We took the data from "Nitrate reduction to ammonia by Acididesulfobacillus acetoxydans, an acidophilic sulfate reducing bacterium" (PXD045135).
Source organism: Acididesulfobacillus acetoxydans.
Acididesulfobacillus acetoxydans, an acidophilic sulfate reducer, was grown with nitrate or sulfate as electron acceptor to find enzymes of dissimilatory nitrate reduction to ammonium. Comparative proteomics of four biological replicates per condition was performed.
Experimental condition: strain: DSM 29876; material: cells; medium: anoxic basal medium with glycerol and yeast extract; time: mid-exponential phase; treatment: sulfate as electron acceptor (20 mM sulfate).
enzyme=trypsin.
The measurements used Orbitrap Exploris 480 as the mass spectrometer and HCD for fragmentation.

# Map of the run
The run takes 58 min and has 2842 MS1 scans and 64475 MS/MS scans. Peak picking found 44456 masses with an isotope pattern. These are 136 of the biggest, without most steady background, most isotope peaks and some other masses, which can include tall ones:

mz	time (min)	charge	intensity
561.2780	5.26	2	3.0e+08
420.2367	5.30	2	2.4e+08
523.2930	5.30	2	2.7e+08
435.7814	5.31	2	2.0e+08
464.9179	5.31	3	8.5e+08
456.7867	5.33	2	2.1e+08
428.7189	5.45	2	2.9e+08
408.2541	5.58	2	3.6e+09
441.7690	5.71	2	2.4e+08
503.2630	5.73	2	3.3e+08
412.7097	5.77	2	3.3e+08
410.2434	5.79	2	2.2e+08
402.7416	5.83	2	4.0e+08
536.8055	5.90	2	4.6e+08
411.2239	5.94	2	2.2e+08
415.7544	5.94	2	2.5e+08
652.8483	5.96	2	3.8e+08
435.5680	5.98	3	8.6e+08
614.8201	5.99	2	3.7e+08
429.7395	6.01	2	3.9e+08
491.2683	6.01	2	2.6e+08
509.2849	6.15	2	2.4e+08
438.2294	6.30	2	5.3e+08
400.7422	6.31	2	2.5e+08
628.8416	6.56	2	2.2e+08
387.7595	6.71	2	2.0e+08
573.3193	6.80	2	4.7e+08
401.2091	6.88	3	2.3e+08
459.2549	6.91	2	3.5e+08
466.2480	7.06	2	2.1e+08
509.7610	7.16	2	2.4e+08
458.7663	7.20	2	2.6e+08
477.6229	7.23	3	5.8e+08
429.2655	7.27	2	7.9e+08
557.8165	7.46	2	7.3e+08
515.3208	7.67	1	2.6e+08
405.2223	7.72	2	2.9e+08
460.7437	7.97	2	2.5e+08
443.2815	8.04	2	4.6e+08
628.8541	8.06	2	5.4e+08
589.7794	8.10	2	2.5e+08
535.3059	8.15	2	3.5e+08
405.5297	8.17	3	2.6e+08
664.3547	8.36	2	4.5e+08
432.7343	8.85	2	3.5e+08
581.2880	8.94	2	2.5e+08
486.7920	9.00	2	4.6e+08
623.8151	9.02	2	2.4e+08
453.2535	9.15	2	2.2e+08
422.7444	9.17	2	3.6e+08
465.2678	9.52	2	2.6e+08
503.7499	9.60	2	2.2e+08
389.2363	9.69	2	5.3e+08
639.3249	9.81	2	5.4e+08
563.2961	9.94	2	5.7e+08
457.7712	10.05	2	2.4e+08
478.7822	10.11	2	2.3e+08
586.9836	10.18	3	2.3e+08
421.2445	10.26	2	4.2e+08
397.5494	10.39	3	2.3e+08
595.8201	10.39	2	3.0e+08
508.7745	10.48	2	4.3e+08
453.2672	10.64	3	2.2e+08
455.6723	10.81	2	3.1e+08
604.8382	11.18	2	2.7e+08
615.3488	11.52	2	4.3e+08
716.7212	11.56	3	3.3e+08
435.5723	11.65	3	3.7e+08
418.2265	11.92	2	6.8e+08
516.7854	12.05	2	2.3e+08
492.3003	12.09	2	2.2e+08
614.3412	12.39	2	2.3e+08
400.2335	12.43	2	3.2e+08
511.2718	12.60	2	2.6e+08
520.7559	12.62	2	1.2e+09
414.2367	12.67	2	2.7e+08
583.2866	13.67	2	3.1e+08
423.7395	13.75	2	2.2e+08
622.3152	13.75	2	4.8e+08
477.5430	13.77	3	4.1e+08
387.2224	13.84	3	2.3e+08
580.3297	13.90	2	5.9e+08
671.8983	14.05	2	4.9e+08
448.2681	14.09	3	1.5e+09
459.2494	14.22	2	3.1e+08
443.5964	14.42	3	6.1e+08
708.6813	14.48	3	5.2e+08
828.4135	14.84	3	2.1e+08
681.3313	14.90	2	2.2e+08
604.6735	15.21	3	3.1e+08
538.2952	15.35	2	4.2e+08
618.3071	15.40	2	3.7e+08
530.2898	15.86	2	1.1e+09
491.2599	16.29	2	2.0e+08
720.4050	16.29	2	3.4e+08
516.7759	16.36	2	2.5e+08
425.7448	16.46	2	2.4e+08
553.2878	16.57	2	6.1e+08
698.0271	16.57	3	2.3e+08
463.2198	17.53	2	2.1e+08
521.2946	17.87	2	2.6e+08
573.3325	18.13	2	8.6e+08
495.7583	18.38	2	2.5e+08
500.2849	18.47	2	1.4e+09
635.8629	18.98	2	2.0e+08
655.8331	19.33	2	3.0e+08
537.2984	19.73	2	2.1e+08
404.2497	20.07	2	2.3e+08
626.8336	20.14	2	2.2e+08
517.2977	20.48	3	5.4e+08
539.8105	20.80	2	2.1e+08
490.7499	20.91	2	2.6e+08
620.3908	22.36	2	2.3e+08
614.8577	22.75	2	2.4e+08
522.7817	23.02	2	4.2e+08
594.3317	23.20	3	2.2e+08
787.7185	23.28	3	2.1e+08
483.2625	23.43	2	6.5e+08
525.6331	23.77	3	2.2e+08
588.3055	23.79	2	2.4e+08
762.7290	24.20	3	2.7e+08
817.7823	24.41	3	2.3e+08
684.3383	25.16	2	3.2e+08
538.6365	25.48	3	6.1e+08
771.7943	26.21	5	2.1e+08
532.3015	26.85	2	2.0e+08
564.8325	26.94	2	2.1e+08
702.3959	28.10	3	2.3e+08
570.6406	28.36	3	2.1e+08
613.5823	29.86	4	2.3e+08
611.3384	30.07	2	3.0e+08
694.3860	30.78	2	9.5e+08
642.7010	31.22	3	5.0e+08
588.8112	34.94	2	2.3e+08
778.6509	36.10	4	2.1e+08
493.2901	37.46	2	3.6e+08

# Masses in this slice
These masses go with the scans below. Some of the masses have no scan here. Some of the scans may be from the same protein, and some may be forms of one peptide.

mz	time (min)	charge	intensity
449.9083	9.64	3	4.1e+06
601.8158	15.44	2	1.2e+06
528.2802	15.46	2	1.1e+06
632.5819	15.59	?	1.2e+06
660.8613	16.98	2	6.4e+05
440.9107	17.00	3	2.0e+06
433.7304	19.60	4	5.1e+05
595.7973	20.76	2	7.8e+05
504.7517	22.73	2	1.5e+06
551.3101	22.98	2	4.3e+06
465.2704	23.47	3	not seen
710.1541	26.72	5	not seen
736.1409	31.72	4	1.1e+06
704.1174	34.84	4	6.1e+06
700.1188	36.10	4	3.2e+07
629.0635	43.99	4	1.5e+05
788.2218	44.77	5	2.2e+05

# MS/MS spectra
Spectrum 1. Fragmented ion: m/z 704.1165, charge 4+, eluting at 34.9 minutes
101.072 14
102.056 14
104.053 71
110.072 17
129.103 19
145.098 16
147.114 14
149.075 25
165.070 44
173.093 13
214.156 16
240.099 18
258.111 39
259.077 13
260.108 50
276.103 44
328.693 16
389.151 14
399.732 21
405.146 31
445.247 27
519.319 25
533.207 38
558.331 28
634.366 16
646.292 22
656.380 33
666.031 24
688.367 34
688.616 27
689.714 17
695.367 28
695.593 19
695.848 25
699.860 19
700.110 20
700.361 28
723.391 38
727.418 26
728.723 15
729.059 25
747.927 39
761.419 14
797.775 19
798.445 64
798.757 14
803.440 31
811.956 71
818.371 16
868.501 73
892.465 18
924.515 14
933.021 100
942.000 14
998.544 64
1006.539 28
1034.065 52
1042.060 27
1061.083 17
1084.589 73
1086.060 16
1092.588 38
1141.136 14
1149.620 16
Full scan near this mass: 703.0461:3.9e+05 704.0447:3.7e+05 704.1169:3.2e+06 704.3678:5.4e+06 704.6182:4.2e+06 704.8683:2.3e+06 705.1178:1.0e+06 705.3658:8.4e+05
Suggested sequence: M(+15.99)QEQITAMELQNLREAIAAHTLSAK
Confidence: confident, 99%
Matched peaks: 147.114 (y1), 519.319 (y5), 656.380 (y6), 328.693 (y6^2), 727.418 (y7), 798.445 (y8), 399.732 (y8^2), 634.366 (y12^2), 747.927 (y14^2), 811.956 (y15^2), 868.501 (y16^2), 933.021 (y17^2), 998.544 (y18^2), 666.031 (y18^3), 1034.065 (y19^2), 689.714 (y19^3), 1084.589 (y20^2), 723.391 (y20^3), 1141.136 (y21^2), 276.103 (b2), 405.146 (b3), 533.207 (b4), 646.292 (b5), 818.371 (b7), 129.103 (y1-H2O), 803.440 (y15-NH3^2), 924.515 (y17-NH3^2), 259.077 (b2-NH3), 699.860 (precursor-NH3^4), 145.098 (TA-CO internal), 173.093 (TA internal), 240.099 (QE-H2O internal), 258.111 (QE internal), 101.072 (Imm-Q), 102.056 (Imm-E), 104.053 (Imm-M), 110.072 (Imm-H), 700.110 (precursor-NH3^4 13C), 700.361 (precursor-NH3^4 13C2)

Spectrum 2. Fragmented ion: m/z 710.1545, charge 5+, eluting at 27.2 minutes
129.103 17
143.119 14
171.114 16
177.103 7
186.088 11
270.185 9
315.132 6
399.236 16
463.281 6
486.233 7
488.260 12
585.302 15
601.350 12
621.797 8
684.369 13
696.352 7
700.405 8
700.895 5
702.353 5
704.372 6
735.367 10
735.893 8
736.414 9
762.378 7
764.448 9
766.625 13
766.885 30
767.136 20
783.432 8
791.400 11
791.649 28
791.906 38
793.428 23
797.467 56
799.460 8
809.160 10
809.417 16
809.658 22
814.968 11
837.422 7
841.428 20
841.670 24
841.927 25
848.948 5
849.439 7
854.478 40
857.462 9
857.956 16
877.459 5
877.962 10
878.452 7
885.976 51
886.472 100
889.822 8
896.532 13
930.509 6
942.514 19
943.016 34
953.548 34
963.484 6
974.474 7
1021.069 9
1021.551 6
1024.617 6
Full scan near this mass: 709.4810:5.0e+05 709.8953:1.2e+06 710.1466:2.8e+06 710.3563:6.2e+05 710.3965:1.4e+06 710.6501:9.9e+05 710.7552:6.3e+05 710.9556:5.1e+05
Suggested sequence: no peptide assigned
Several fragments fit a peptide of similar m/z: AVVVKGDGAGVLGQDANNFKVPVINAAGR, charge 4, m/z 709.90; its peaks: 171.114 (b2), 488.260 (y5), 700.405 (y7), 797.467 (y8), 854.478 (b10), 896.532 (y9), 953.548 (b11)

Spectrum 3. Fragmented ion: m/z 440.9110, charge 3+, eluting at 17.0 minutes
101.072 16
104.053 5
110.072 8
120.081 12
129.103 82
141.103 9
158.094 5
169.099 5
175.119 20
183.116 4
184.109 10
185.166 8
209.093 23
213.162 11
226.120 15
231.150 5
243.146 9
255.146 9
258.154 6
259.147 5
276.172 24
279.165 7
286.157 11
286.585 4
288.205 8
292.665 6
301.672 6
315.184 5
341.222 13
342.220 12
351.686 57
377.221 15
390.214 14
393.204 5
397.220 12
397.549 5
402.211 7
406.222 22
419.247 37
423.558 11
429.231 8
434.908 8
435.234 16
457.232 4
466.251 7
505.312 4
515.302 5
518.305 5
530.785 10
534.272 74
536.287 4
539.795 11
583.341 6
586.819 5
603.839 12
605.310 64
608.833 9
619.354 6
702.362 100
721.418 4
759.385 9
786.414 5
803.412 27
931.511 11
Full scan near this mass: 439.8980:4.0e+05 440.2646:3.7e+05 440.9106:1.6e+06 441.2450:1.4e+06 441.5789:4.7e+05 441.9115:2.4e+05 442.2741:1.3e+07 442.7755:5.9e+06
Suggested sequence: NKFKTPADMLR
Confidence: confident, 99%
Matched peaks: 175.119 (y1), 288.205 (y2), 419.247 (y3), 534.272 (y4), 605.310 (y5), 702.362 (y6), 351.686 (y6^2), 803.412 (y7), 402.211 (y7^2), 931.511 (y8), 466.251 (y8^2), 539.795 (y9^2), 603.839 (y10^2), 243.146 (b2), 390.214 (b3), 518.305 (b4), 619.354 (b5), 158.094 (y1-NH3), 393.204 (y7-H2O^2), 530.785 (y9-H2O^2), 226.120 (b2-NH3), 301.672 (b5-NH3^2), 434.908 (precursor-H2O^3), 435.234 (precursor-NH3^3), 141.103 (PA-CO internal), 169.099 (PA internal), 276.172 (KF internal), 377.221 (FKT internal), 505.312 (KFKT internal), 104.053 (Imm-M), 120.081 (Imm-F)

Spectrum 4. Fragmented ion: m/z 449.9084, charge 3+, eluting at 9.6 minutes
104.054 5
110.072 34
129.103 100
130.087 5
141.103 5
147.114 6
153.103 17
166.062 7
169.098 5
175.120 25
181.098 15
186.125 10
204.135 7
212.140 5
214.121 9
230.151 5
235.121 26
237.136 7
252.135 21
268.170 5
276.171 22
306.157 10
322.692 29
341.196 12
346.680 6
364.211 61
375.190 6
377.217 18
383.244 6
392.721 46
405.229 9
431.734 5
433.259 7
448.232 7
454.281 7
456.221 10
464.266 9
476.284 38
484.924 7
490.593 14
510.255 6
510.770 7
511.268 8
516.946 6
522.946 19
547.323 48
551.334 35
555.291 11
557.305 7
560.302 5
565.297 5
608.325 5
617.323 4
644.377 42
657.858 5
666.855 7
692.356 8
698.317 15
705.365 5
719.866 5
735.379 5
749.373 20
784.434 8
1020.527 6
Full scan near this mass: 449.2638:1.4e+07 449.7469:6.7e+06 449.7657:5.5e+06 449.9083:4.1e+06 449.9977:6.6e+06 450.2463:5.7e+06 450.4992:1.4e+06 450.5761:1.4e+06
Suggested sequence: MIHQMGVPAHVK
Confidence: probable, 90%
Matched peaks: 147.114 (y1), 383.244 (y3), 454.281 (y4), 551.334 (y5), 276.171 (y5^2), 510.255 (b4), 698.317 (b6), 129.103 (y1-H2O), 130.087 (y1-NH3), 104.054 (Imm-M), 110.072 (Imm-H)
Likely also present: TKPHVNVGTIGHVDHGK, charge 4, m/z 449.75; its peaks: 204.135 (y2), 230.151 (b2), 341.196 (y3), 456.221 (y4), 464.266 (b4), 555.291 (y5), 692.356 (y6), 749.373 (y7), 1020.527 (y10)

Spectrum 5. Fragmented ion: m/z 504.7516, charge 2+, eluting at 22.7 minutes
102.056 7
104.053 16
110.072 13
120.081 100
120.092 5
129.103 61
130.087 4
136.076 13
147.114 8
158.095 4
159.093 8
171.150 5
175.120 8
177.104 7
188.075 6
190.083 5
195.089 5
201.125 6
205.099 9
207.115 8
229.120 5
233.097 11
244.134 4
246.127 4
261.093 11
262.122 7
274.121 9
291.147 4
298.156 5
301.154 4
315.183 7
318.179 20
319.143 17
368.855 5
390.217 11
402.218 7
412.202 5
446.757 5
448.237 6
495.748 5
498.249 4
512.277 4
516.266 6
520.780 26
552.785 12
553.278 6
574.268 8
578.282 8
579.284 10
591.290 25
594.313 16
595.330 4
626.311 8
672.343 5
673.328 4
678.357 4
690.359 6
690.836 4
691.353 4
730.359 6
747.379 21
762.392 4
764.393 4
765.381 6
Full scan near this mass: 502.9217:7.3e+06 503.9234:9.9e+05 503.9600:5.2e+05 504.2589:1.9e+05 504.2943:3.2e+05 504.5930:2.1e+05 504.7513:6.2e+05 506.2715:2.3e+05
Suggested sequence: GGFGVSWKNG
Confidence: confident, 99%
Matched peaks: 190.083 (y2), 318.179 (y3), 591.290 (y5), 690.359 (y6), 747.379 (y7), 262.122 (b3), 319.143 (b4), 301.154 (y3-NH3), 574.268 (y5-NH3), 672.343 (y6-H2O), 673.328 (y6-NH3), 730.359 (y7-NH3), 291.147 (a4), 495.748 (precursor-H2O^2), 402.218 (SWK internal), 120.081 (Imm-F), 159.093 (Imm-W)

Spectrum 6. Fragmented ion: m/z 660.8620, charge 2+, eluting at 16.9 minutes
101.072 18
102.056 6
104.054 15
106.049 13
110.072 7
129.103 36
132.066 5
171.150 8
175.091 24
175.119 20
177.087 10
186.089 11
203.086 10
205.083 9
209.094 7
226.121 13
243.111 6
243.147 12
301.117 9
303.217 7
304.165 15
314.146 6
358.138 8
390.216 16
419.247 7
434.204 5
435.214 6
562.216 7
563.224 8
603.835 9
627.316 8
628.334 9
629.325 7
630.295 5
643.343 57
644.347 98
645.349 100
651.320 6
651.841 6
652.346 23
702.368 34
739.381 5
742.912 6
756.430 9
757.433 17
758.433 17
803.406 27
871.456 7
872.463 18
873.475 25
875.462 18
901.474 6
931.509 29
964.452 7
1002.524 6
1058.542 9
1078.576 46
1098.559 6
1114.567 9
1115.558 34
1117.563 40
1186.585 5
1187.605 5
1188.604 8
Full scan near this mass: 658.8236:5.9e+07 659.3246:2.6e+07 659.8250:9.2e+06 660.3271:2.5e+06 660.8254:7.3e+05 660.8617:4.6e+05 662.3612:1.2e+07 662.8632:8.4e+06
Same neutral mass as scan 3, in a different charge state and at about the same time. Recurring here: scan 3's b2, b3, y1, y3, y6, y7, y8 and y10^2.
Suggested sequence: NKFKTPADMLR
Confidence: confident, 99%
Matched peaks: 175.119 (y1), 419.247 (y3), 702.368 (y6), 803.406 (y7), 931.509 (y8), 1078.576 (y9), 603.835 (y10^2), 243.147 (b2), 390.216 (b3), 226.121 (b2-NH3), 652.346 (precursor-NH3^2), 104.054 (Imm-M)

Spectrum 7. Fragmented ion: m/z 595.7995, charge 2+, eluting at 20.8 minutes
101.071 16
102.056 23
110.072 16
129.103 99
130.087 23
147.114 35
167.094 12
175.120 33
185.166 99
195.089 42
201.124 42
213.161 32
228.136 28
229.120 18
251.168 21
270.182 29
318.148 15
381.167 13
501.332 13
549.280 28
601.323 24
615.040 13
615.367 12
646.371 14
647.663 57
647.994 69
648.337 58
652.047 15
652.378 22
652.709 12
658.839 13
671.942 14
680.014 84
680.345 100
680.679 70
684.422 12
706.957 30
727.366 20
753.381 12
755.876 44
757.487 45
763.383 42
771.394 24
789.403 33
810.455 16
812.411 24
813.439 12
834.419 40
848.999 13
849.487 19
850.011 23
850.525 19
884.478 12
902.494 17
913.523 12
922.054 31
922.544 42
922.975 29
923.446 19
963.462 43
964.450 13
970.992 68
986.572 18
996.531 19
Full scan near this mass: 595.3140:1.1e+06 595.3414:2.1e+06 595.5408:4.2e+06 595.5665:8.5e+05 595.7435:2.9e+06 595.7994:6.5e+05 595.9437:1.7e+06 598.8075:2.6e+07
Suggested sequence: LNEADVTAAMR
Confidence: probable, 90%
Matched peaks: 175.120 (y1), 549.280 (y5), 763.383 (y7), 834.419 (y8), 963.462 (y9), 228.136 (b2), 102.056 (Imm-E)

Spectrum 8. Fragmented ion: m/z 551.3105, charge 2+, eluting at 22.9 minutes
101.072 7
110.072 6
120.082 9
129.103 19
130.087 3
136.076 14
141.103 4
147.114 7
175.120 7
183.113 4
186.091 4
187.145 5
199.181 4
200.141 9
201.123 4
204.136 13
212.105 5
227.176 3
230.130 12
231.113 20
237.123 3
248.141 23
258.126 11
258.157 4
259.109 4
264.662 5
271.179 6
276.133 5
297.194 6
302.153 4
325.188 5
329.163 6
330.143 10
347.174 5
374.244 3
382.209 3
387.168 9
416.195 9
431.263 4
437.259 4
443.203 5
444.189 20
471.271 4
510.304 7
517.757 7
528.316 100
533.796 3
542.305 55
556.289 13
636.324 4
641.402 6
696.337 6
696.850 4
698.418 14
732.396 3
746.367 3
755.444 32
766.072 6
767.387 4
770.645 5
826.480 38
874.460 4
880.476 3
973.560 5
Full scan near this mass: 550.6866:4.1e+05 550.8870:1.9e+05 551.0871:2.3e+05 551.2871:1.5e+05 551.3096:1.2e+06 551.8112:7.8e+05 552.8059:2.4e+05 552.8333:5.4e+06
Suggested sequence: QFAGGLPGGLGK
Confidence: confident, 99%
Matched peaks: 147.114 (y1), 204.136 (y2), 374.244 (y4), 431.263 (y5), 528.316 (y6), 264.662 (y6^2), 641.402 (y7), 698.418 (y8), 755.444 (y9), 826.480 (y10), 973.560 (y11), 276.133 (b2), 347.174 (b3), 129.103 (y1-H2O), 130.087 (y1-NH3), 258.126 (b2-H2O), 259.109 (b2-NH3), 329.163 (b3-H2O), 330.143 (b3-NH3), 387.168 (b4-NH3), 443.203 (b5-H2O), 444.189 (b5-NH3), 556.289 (b6-H2O), 767.387 (b9-H2O), 880.476 (b10-H2O), 101.072 (a1), 248.141 (a2), 542.305 (precursor-H2O^2), 212.105 (PGG internal), 325.188 (GGLP internal), 382.209 (PGGLG internal), 120.082 (Imm-F)

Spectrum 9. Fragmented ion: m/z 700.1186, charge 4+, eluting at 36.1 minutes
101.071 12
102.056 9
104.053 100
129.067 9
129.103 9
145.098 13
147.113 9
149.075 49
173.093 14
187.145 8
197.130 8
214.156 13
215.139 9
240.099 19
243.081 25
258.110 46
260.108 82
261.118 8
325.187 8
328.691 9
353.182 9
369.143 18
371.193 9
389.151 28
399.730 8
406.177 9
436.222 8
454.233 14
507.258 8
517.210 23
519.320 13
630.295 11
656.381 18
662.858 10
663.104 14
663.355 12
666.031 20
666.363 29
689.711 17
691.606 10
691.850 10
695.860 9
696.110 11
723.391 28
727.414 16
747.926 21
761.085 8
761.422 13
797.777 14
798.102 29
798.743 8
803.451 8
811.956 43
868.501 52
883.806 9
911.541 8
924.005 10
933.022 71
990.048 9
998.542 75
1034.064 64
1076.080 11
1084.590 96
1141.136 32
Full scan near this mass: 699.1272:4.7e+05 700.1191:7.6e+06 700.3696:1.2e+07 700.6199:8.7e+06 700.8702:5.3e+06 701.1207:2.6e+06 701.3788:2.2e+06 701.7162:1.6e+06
Compared with scan 1, the neutral mass is about 15.99 Da lighter. Shared peaks include scan 1's y17^2, y18^2, y18^3, y19^2, y19^3, y20^2, y20^3 and y21^2. Moved by the same mass: that scan's b2 to 260.108, b3 to 389.151, b4 to 517.210, b5 to 630.295.
Suggested sequence: MQEQITAMELQNLREAIAAHTLSAK
Confidence: confident, 99%
Matched peaks: 147.113 (y1), 519.320 (y5), 656.381 (y6), 328.691 (y6^2), 727.414 (y7), 399.730 (y8^2), 911.541 (y9), 747.926 (y14^2), 811.956 (y15^2), 868.501 (y16^2), 933.022 (y17^2), 998.542 (y18^2), 666.031 (y18^3), 1034.064 (y19^2), 689.711 (y19^3), 1084.590 (y20^2), 723.391 (y20^3), 1141.136 (y21^2), 761.085 (y21^3), 260.108 (b2), 389.151 (b3), 517.210 (b4), 630.295 (b5), 129.103 (y1-H2O), 803.451 (y15-NH3^2), 924.005 (y17-H2O^2), 1076.080 (y20-NH3^2), 243.081 (b2-NH3), 695.860 (precursor-NH3^4), 145.098 (TA-CO internal), 173.093 (TA internal), 187.145 (IT-CO internal), 197.130 (IT-H2O internal), 215.139 (IT internal), 240.099 (QE-H2O internal), 258.110 (QE internal), 353.182 (EQI-H2O internal), 371.193 (EQI internal), 101.071 (Imm-Q), 102.056 (Imm-E), 104.053 (Imm-M), 666.363 (y18^3 13C), 696.110 (precursor-NH3^4 13C), 761.422 (y21^3 13C)

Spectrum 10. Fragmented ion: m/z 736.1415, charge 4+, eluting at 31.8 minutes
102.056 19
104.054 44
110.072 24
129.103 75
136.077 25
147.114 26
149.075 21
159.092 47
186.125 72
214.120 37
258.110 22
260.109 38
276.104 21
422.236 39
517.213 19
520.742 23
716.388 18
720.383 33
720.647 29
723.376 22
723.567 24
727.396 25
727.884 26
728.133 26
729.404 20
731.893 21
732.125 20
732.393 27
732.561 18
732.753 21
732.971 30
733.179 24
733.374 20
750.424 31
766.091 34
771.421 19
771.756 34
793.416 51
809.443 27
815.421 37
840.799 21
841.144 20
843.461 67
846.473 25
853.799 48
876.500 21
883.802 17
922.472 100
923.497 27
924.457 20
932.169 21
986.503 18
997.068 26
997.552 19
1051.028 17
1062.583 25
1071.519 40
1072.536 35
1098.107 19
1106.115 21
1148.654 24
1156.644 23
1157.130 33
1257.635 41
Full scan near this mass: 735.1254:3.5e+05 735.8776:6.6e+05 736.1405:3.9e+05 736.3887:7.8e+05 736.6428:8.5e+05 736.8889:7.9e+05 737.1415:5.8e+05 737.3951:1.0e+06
Relative to scan 9, the neutral mass is about 144.09 Da heavier. Shared peaks include scan 9's b2, b4 and y1. Moved by the same mass, divided by the ion's charge: scan 9's y19^2 to 1106.115 (y20^2 here), y20^2 to 1156.644 (y21^2 here), y20^3 to 771.421 (y21^3 here).
Suggested sequence: MQEQITAM(+15.99)ELQNLREAIAAHTLSAKK
Confidence: possible, 60%
Alternative assignments: none of these (possible, 40%)
Matched peaks: 147.114 (y1), 997.068 (y18^2), 1106.115 (y20^2), 1156.644 (y21^2), 771.421 (y21^3), 260.109 (b2), 517.213 (b4), 129.103 (y1-H2O), 731.893 (precursor-NH3^4), 102.056 (Imm-E), 104.054 (Imm-M), 110.072 (Imm-H), 771.756 (y21^3 13C)

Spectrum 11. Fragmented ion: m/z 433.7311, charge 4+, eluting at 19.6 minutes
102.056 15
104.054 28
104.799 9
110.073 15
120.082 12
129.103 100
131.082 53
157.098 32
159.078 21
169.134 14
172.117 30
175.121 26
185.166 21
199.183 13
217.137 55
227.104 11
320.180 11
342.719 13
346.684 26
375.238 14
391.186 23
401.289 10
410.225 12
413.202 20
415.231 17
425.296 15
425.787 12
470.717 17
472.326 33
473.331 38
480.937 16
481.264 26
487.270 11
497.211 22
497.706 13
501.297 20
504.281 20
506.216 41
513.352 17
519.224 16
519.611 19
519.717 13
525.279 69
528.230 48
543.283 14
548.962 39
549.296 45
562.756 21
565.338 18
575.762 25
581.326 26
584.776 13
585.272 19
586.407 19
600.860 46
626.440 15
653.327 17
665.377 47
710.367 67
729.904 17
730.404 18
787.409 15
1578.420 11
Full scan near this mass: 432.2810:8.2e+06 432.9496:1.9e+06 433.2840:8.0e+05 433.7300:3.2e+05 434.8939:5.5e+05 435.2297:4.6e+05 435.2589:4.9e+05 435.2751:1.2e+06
Suggested sequence: SADEEAKRLEVEVTR
Confidence: confident, 99%
Matched peaks: 175.121 (y1), 375.238 (y3), 504.281 (y4), 501.297 (y8^2), 565.338 (y9^2), 600.860 (y10^2), 665.377 (y11^2), 729.904 (y12^2), 787.409 (y13^2), 525.279 (y13^3), 548.962 (y14^3), 159.078 (b2), 131.082 (a2), 102.056 (Imm-E), 549.296 (y14^3 13C), 730.404 (y12^2 13C)

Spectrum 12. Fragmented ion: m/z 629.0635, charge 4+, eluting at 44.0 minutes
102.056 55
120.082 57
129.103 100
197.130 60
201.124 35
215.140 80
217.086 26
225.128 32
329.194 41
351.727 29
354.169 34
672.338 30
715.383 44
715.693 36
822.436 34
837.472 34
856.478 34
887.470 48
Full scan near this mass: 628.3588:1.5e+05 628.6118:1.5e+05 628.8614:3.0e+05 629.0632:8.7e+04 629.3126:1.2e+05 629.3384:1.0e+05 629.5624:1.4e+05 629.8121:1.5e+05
Suggested sequence: unidentified

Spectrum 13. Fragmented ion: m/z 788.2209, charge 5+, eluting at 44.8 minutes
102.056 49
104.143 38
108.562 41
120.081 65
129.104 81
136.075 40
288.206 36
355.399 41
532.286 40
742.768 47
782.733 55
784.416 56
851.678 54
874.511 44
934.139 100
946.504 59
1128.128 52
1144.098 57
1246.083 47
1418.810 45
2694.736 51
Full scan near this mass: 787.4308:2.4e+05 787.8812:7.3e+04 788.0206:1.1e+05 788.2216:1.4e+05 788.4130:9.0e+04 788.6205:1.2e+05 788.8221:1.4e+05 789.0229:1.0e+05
Suggested sequence: unknown

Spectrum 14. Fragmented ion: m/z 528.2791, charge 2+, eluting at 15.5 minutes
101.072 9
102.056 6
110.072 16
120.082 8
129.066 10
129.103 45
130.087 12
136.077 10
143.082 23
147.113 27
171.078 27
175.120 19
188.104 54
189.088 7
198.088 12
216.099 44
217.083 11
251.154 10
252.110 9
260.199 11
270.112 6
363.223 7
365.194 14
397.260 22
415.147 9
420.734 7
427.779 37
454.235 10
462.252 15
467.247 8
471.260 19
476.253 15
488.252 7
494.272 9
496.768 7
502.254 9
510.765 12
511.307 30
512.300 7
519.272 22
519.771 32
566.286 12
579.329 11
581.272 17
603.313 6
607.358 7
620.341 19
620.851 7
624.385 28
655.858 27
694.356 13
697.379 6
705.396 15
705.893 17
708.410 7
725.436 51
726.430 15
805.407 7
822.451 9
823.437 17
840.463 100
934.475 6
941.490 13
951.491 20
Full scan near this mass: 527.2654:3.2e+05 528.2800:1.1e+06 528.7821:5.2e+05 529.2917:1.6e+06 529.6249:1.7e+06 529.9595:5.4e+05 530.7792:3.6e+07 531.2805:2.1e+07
Suggested sequence: NTDTLNHIK
Confidence: confident, 99%
Matched peaks: 147.113 (y1), 260.199 (y2), 397.260 (y3), 511.307 (y4), 624.385 (y5), 725.436 (y6), 363.223 (y6^2), 840.463 (y7), 420.734 (y7^2), 471.260 (y8^2), 216.099 (b2), 129.103 (y1-H2O), 130.087 (y1-NH3), 494.272 (y4-NH3), 607.358 (y5-NH3), 708.410 (y6-NH3), 822.451 (y7-H2O), 823.437 (y7-NH3), 462.252 (y8-H2O^2), 198.088 (b2-H2O), 415.147 (b4-NH3), 188.104 (a2), 519.272 (precursor-H2O^2), 519.771 (precursor-NH3^2), 189.088 (TD-CO internal), 217.083 (TD internal), 251.154 (HI internal), 252.110 (NH internal), 365.194 (LNH internal), 110.072 (Imm-H)

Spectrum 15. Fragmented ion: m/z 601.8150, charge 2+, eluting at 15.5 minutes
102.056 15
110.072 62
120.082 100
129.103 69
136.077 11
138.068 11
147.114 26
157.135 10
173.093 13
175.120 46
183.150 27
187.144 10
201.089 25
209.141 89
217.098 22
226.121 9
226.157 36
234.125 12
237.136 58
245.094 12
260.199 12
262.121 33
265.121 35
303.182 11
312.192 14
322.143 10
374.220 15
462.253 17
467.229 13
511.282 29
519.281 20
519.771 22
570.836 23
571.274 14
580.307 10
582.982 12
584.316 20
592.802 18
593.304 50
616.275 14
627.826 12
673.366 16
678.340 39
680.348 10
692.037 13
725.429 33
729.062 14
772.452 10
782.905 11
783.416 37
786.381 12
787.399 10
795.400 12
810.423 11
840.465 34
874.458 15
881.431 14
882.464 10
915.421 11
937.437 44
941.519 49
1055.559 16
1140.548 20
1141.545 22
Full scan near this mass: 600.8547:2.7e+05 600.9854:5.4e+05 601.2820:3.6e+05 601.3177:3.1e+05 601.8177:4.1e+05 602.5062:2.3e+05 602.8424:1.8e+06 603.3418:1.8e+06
Compared with scan 14, this peptide measures about 147.07 Da heavier. The two peak together, so the shorter may have broken off the longer in the ion source. The peaks in common include that scan's y1, y2 and y7.
Suggested sequence: FNTDTLNHIK
Confidence: confident, 99%
Matched peaks: 147.114 (y1), 260.199 (y2), 840.465 (y7), 941.519 (y8), 1055.559 (y9), 262.121 (b2), 129.103 (y1-H2O), 462.253 (y8-H2O^2), 519.281 (y9-H2O^2), 519.771 (y9-NH3^2), 245.094 (b2-NH3), 234.125 (a2), 593.304 (precursor-NH3^2), 110.072 (Imm-H), 120.082 (Imm-F)

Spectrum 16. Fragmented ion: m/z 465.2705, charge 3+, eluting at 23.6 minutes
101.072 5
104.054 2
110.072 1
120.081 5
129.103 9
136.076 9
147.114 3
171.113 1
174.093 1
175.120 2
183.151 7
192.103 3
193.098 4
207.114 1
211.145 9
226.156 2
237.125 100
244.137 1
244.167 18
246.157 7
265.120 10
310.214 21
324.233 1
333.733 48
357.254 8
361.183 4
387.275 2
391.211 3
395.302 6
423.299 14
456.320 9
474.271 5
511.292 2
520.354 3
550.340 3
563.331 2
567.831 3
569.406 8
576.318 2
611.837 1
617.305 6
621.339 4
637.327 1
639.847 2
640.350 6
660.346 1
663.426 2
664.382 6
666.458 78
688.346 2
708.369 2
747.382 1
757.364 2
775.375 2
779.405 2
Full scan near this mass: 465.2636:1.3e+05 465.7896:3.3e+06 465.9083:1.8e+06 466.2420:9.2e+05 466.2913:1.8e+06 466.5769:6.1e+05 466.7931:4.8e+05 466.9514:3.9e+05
Suggested sequence: MKLDDKLYLVR
Confidence: probable, 90%
Matched peaks: 175.120 (y1), 387.275 (y3), 550.340 (y4), 663.426 (y5), 511.292 (y8^2), 567.831 (y9^2), 104.054 (Imm-M), 136.076 (Imm-Y)
Likely also present: SRFPEASFIDAR, charge 3, m/z 465.91; its peaks: 246.157 (y2), 391.211 (b3), 474.271 (y4), 617.305 (b5), 621.339 (y5), 688.346 (b6), 708.369 (y6), 775.375 (b7)

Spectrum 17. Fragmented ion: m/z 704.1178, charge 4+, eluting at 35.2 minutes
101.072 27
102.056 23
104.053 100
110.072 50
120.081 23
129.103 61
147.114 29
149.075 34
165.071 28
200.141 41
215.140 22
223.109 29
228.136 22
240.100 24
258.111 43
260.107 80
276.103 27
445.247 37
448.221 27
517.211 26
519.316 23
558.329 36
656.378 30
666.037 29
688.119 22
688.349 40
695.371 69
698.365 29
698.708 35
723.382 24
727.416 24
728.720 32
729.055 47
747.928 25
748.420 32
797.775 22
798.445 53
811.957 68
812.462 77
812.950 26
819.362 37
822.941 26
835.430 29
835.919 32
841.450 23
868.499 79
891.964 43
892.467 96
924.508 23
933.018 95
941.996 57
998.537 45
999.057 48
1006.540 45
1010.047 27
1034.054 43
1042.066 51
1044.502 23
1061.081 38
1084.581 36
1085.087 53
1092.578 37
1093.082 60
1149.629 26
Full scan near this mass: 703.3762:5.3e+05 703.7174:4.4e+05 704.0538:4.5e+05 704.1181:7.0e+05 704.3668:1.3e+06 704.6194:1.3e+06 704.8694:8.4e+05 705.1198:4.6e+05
The same precursor as scan 1 and at about the same time. A modification may sit on another residue here, which would move the fragments between the two sites. Recurring here: that scan's y5, y6, y7, y8, y14^2, y15^2, y16^2 and y17^2.
Suggested sequence: MQEQITAM(+15.99)ELQNLREAIAAHTLSAK
Confidence: probable, 95%
Matched peaks: 147.114 (y1), 519.316 (y5), 656.378 (y6), 727.416 (y7), 798.445 (y8), 747.928 (y14^2), 811.957 (y15^2), 868.499 (y16^2), 933.018 (y17^2), 1006.540 (y18^2), 1042.066 (y19^2), 1092.578 (y20^2), 728.720 (y20^3), 260.107 (b2), 517.211 (b4), 129.103 (y1-H2O), 200.141 (y2-H2O), 924.508 (y17-NH3^2), 688.119 (precursor-CH4SO^4), 101.072 (Imm-Q), 102.056 (Imm-E), 104.053 (Imm-M), 110.072 (Imm-H), 729.055 (y20^3 13C), 812.462 (y15^2 13C), 1093.082 (y20^2 13C)

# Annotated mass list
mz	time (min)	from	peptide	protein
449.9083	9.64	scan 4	MIHQMGVPAHVK	Stage 0 sporulation protein A homolog (A0A8S0Y3I4)
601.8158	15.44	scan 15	FNTDTLNHIK	Ferredoxin-like protein (A0A8S0WPF0)
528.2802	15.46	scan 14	NTDTLNHIK	Ferredoxin-like protein (A0A8S0WPF0)
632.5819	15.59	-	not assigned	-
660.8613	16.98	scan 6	NKFKTPADMLR	2-oxoglutarate synthase subunit KorB (A0A8S0W836)
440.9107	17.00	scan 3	NKFKTPADMLR	2-oxoglutarate synthase subunit KorB (A0A8S0W836)
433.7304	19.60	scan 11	SADEEAKRLEVEVTR	Stage 0 sporulation protein A homolog (A0A8S0Y3I4)
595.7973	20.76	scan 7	LNEADVTAAMR	ffh
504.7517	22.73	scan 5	GGFGVSWKNG	Ferredoxin-like protein (A0A8S0WPF0)
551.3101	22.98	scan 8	QFAGGLPGGLGK	ffh
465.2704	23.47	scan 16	MKLDDKLYLVR	Ferredoxin-like protein (A0A8S0WPF0)
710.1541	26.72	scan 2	not assigned	-
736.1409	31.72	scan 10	MQEQITAM(+15.99)ELQNLREAIAAHTLSAKK (uncertain)	Ferritin-related protein (A0A8S0XC94), if the peptide is right
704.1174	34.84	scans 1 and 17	M(+15.99)QEQITAMELQNLREAIAAHTLSAK	Ferritin-related protein (A0A8S0XC94)
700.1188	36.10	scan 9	MQEQITAMELQNLREAIAAHTLSAK	Ferritin-related protein (A0A8S0XC94)
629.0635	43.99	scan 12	not assigned	-
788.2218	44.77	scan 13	not assigned	-

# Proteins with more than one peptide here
- Scans 4 and 11: 2 peptides of Stage 0 sporulation protein A homolog (DEACI_2527, A0A8S0Y3I4). These scans cover residues 152-178 of its 274 residues.
- Scans 5, 14, 15 and 16: 4 peptides of Ferredoxin-like protein (DEACI_2544, A0A8S0WPF0). These scans cover residues 1-21 and 83-92 of its 92 residues.
- Scans 7 and 8: 2 peptides of Signal recognition particle protein (ffh, A0A8S0XCP6). These scans cover residues 22-32 and 424-435 of its 448 residues.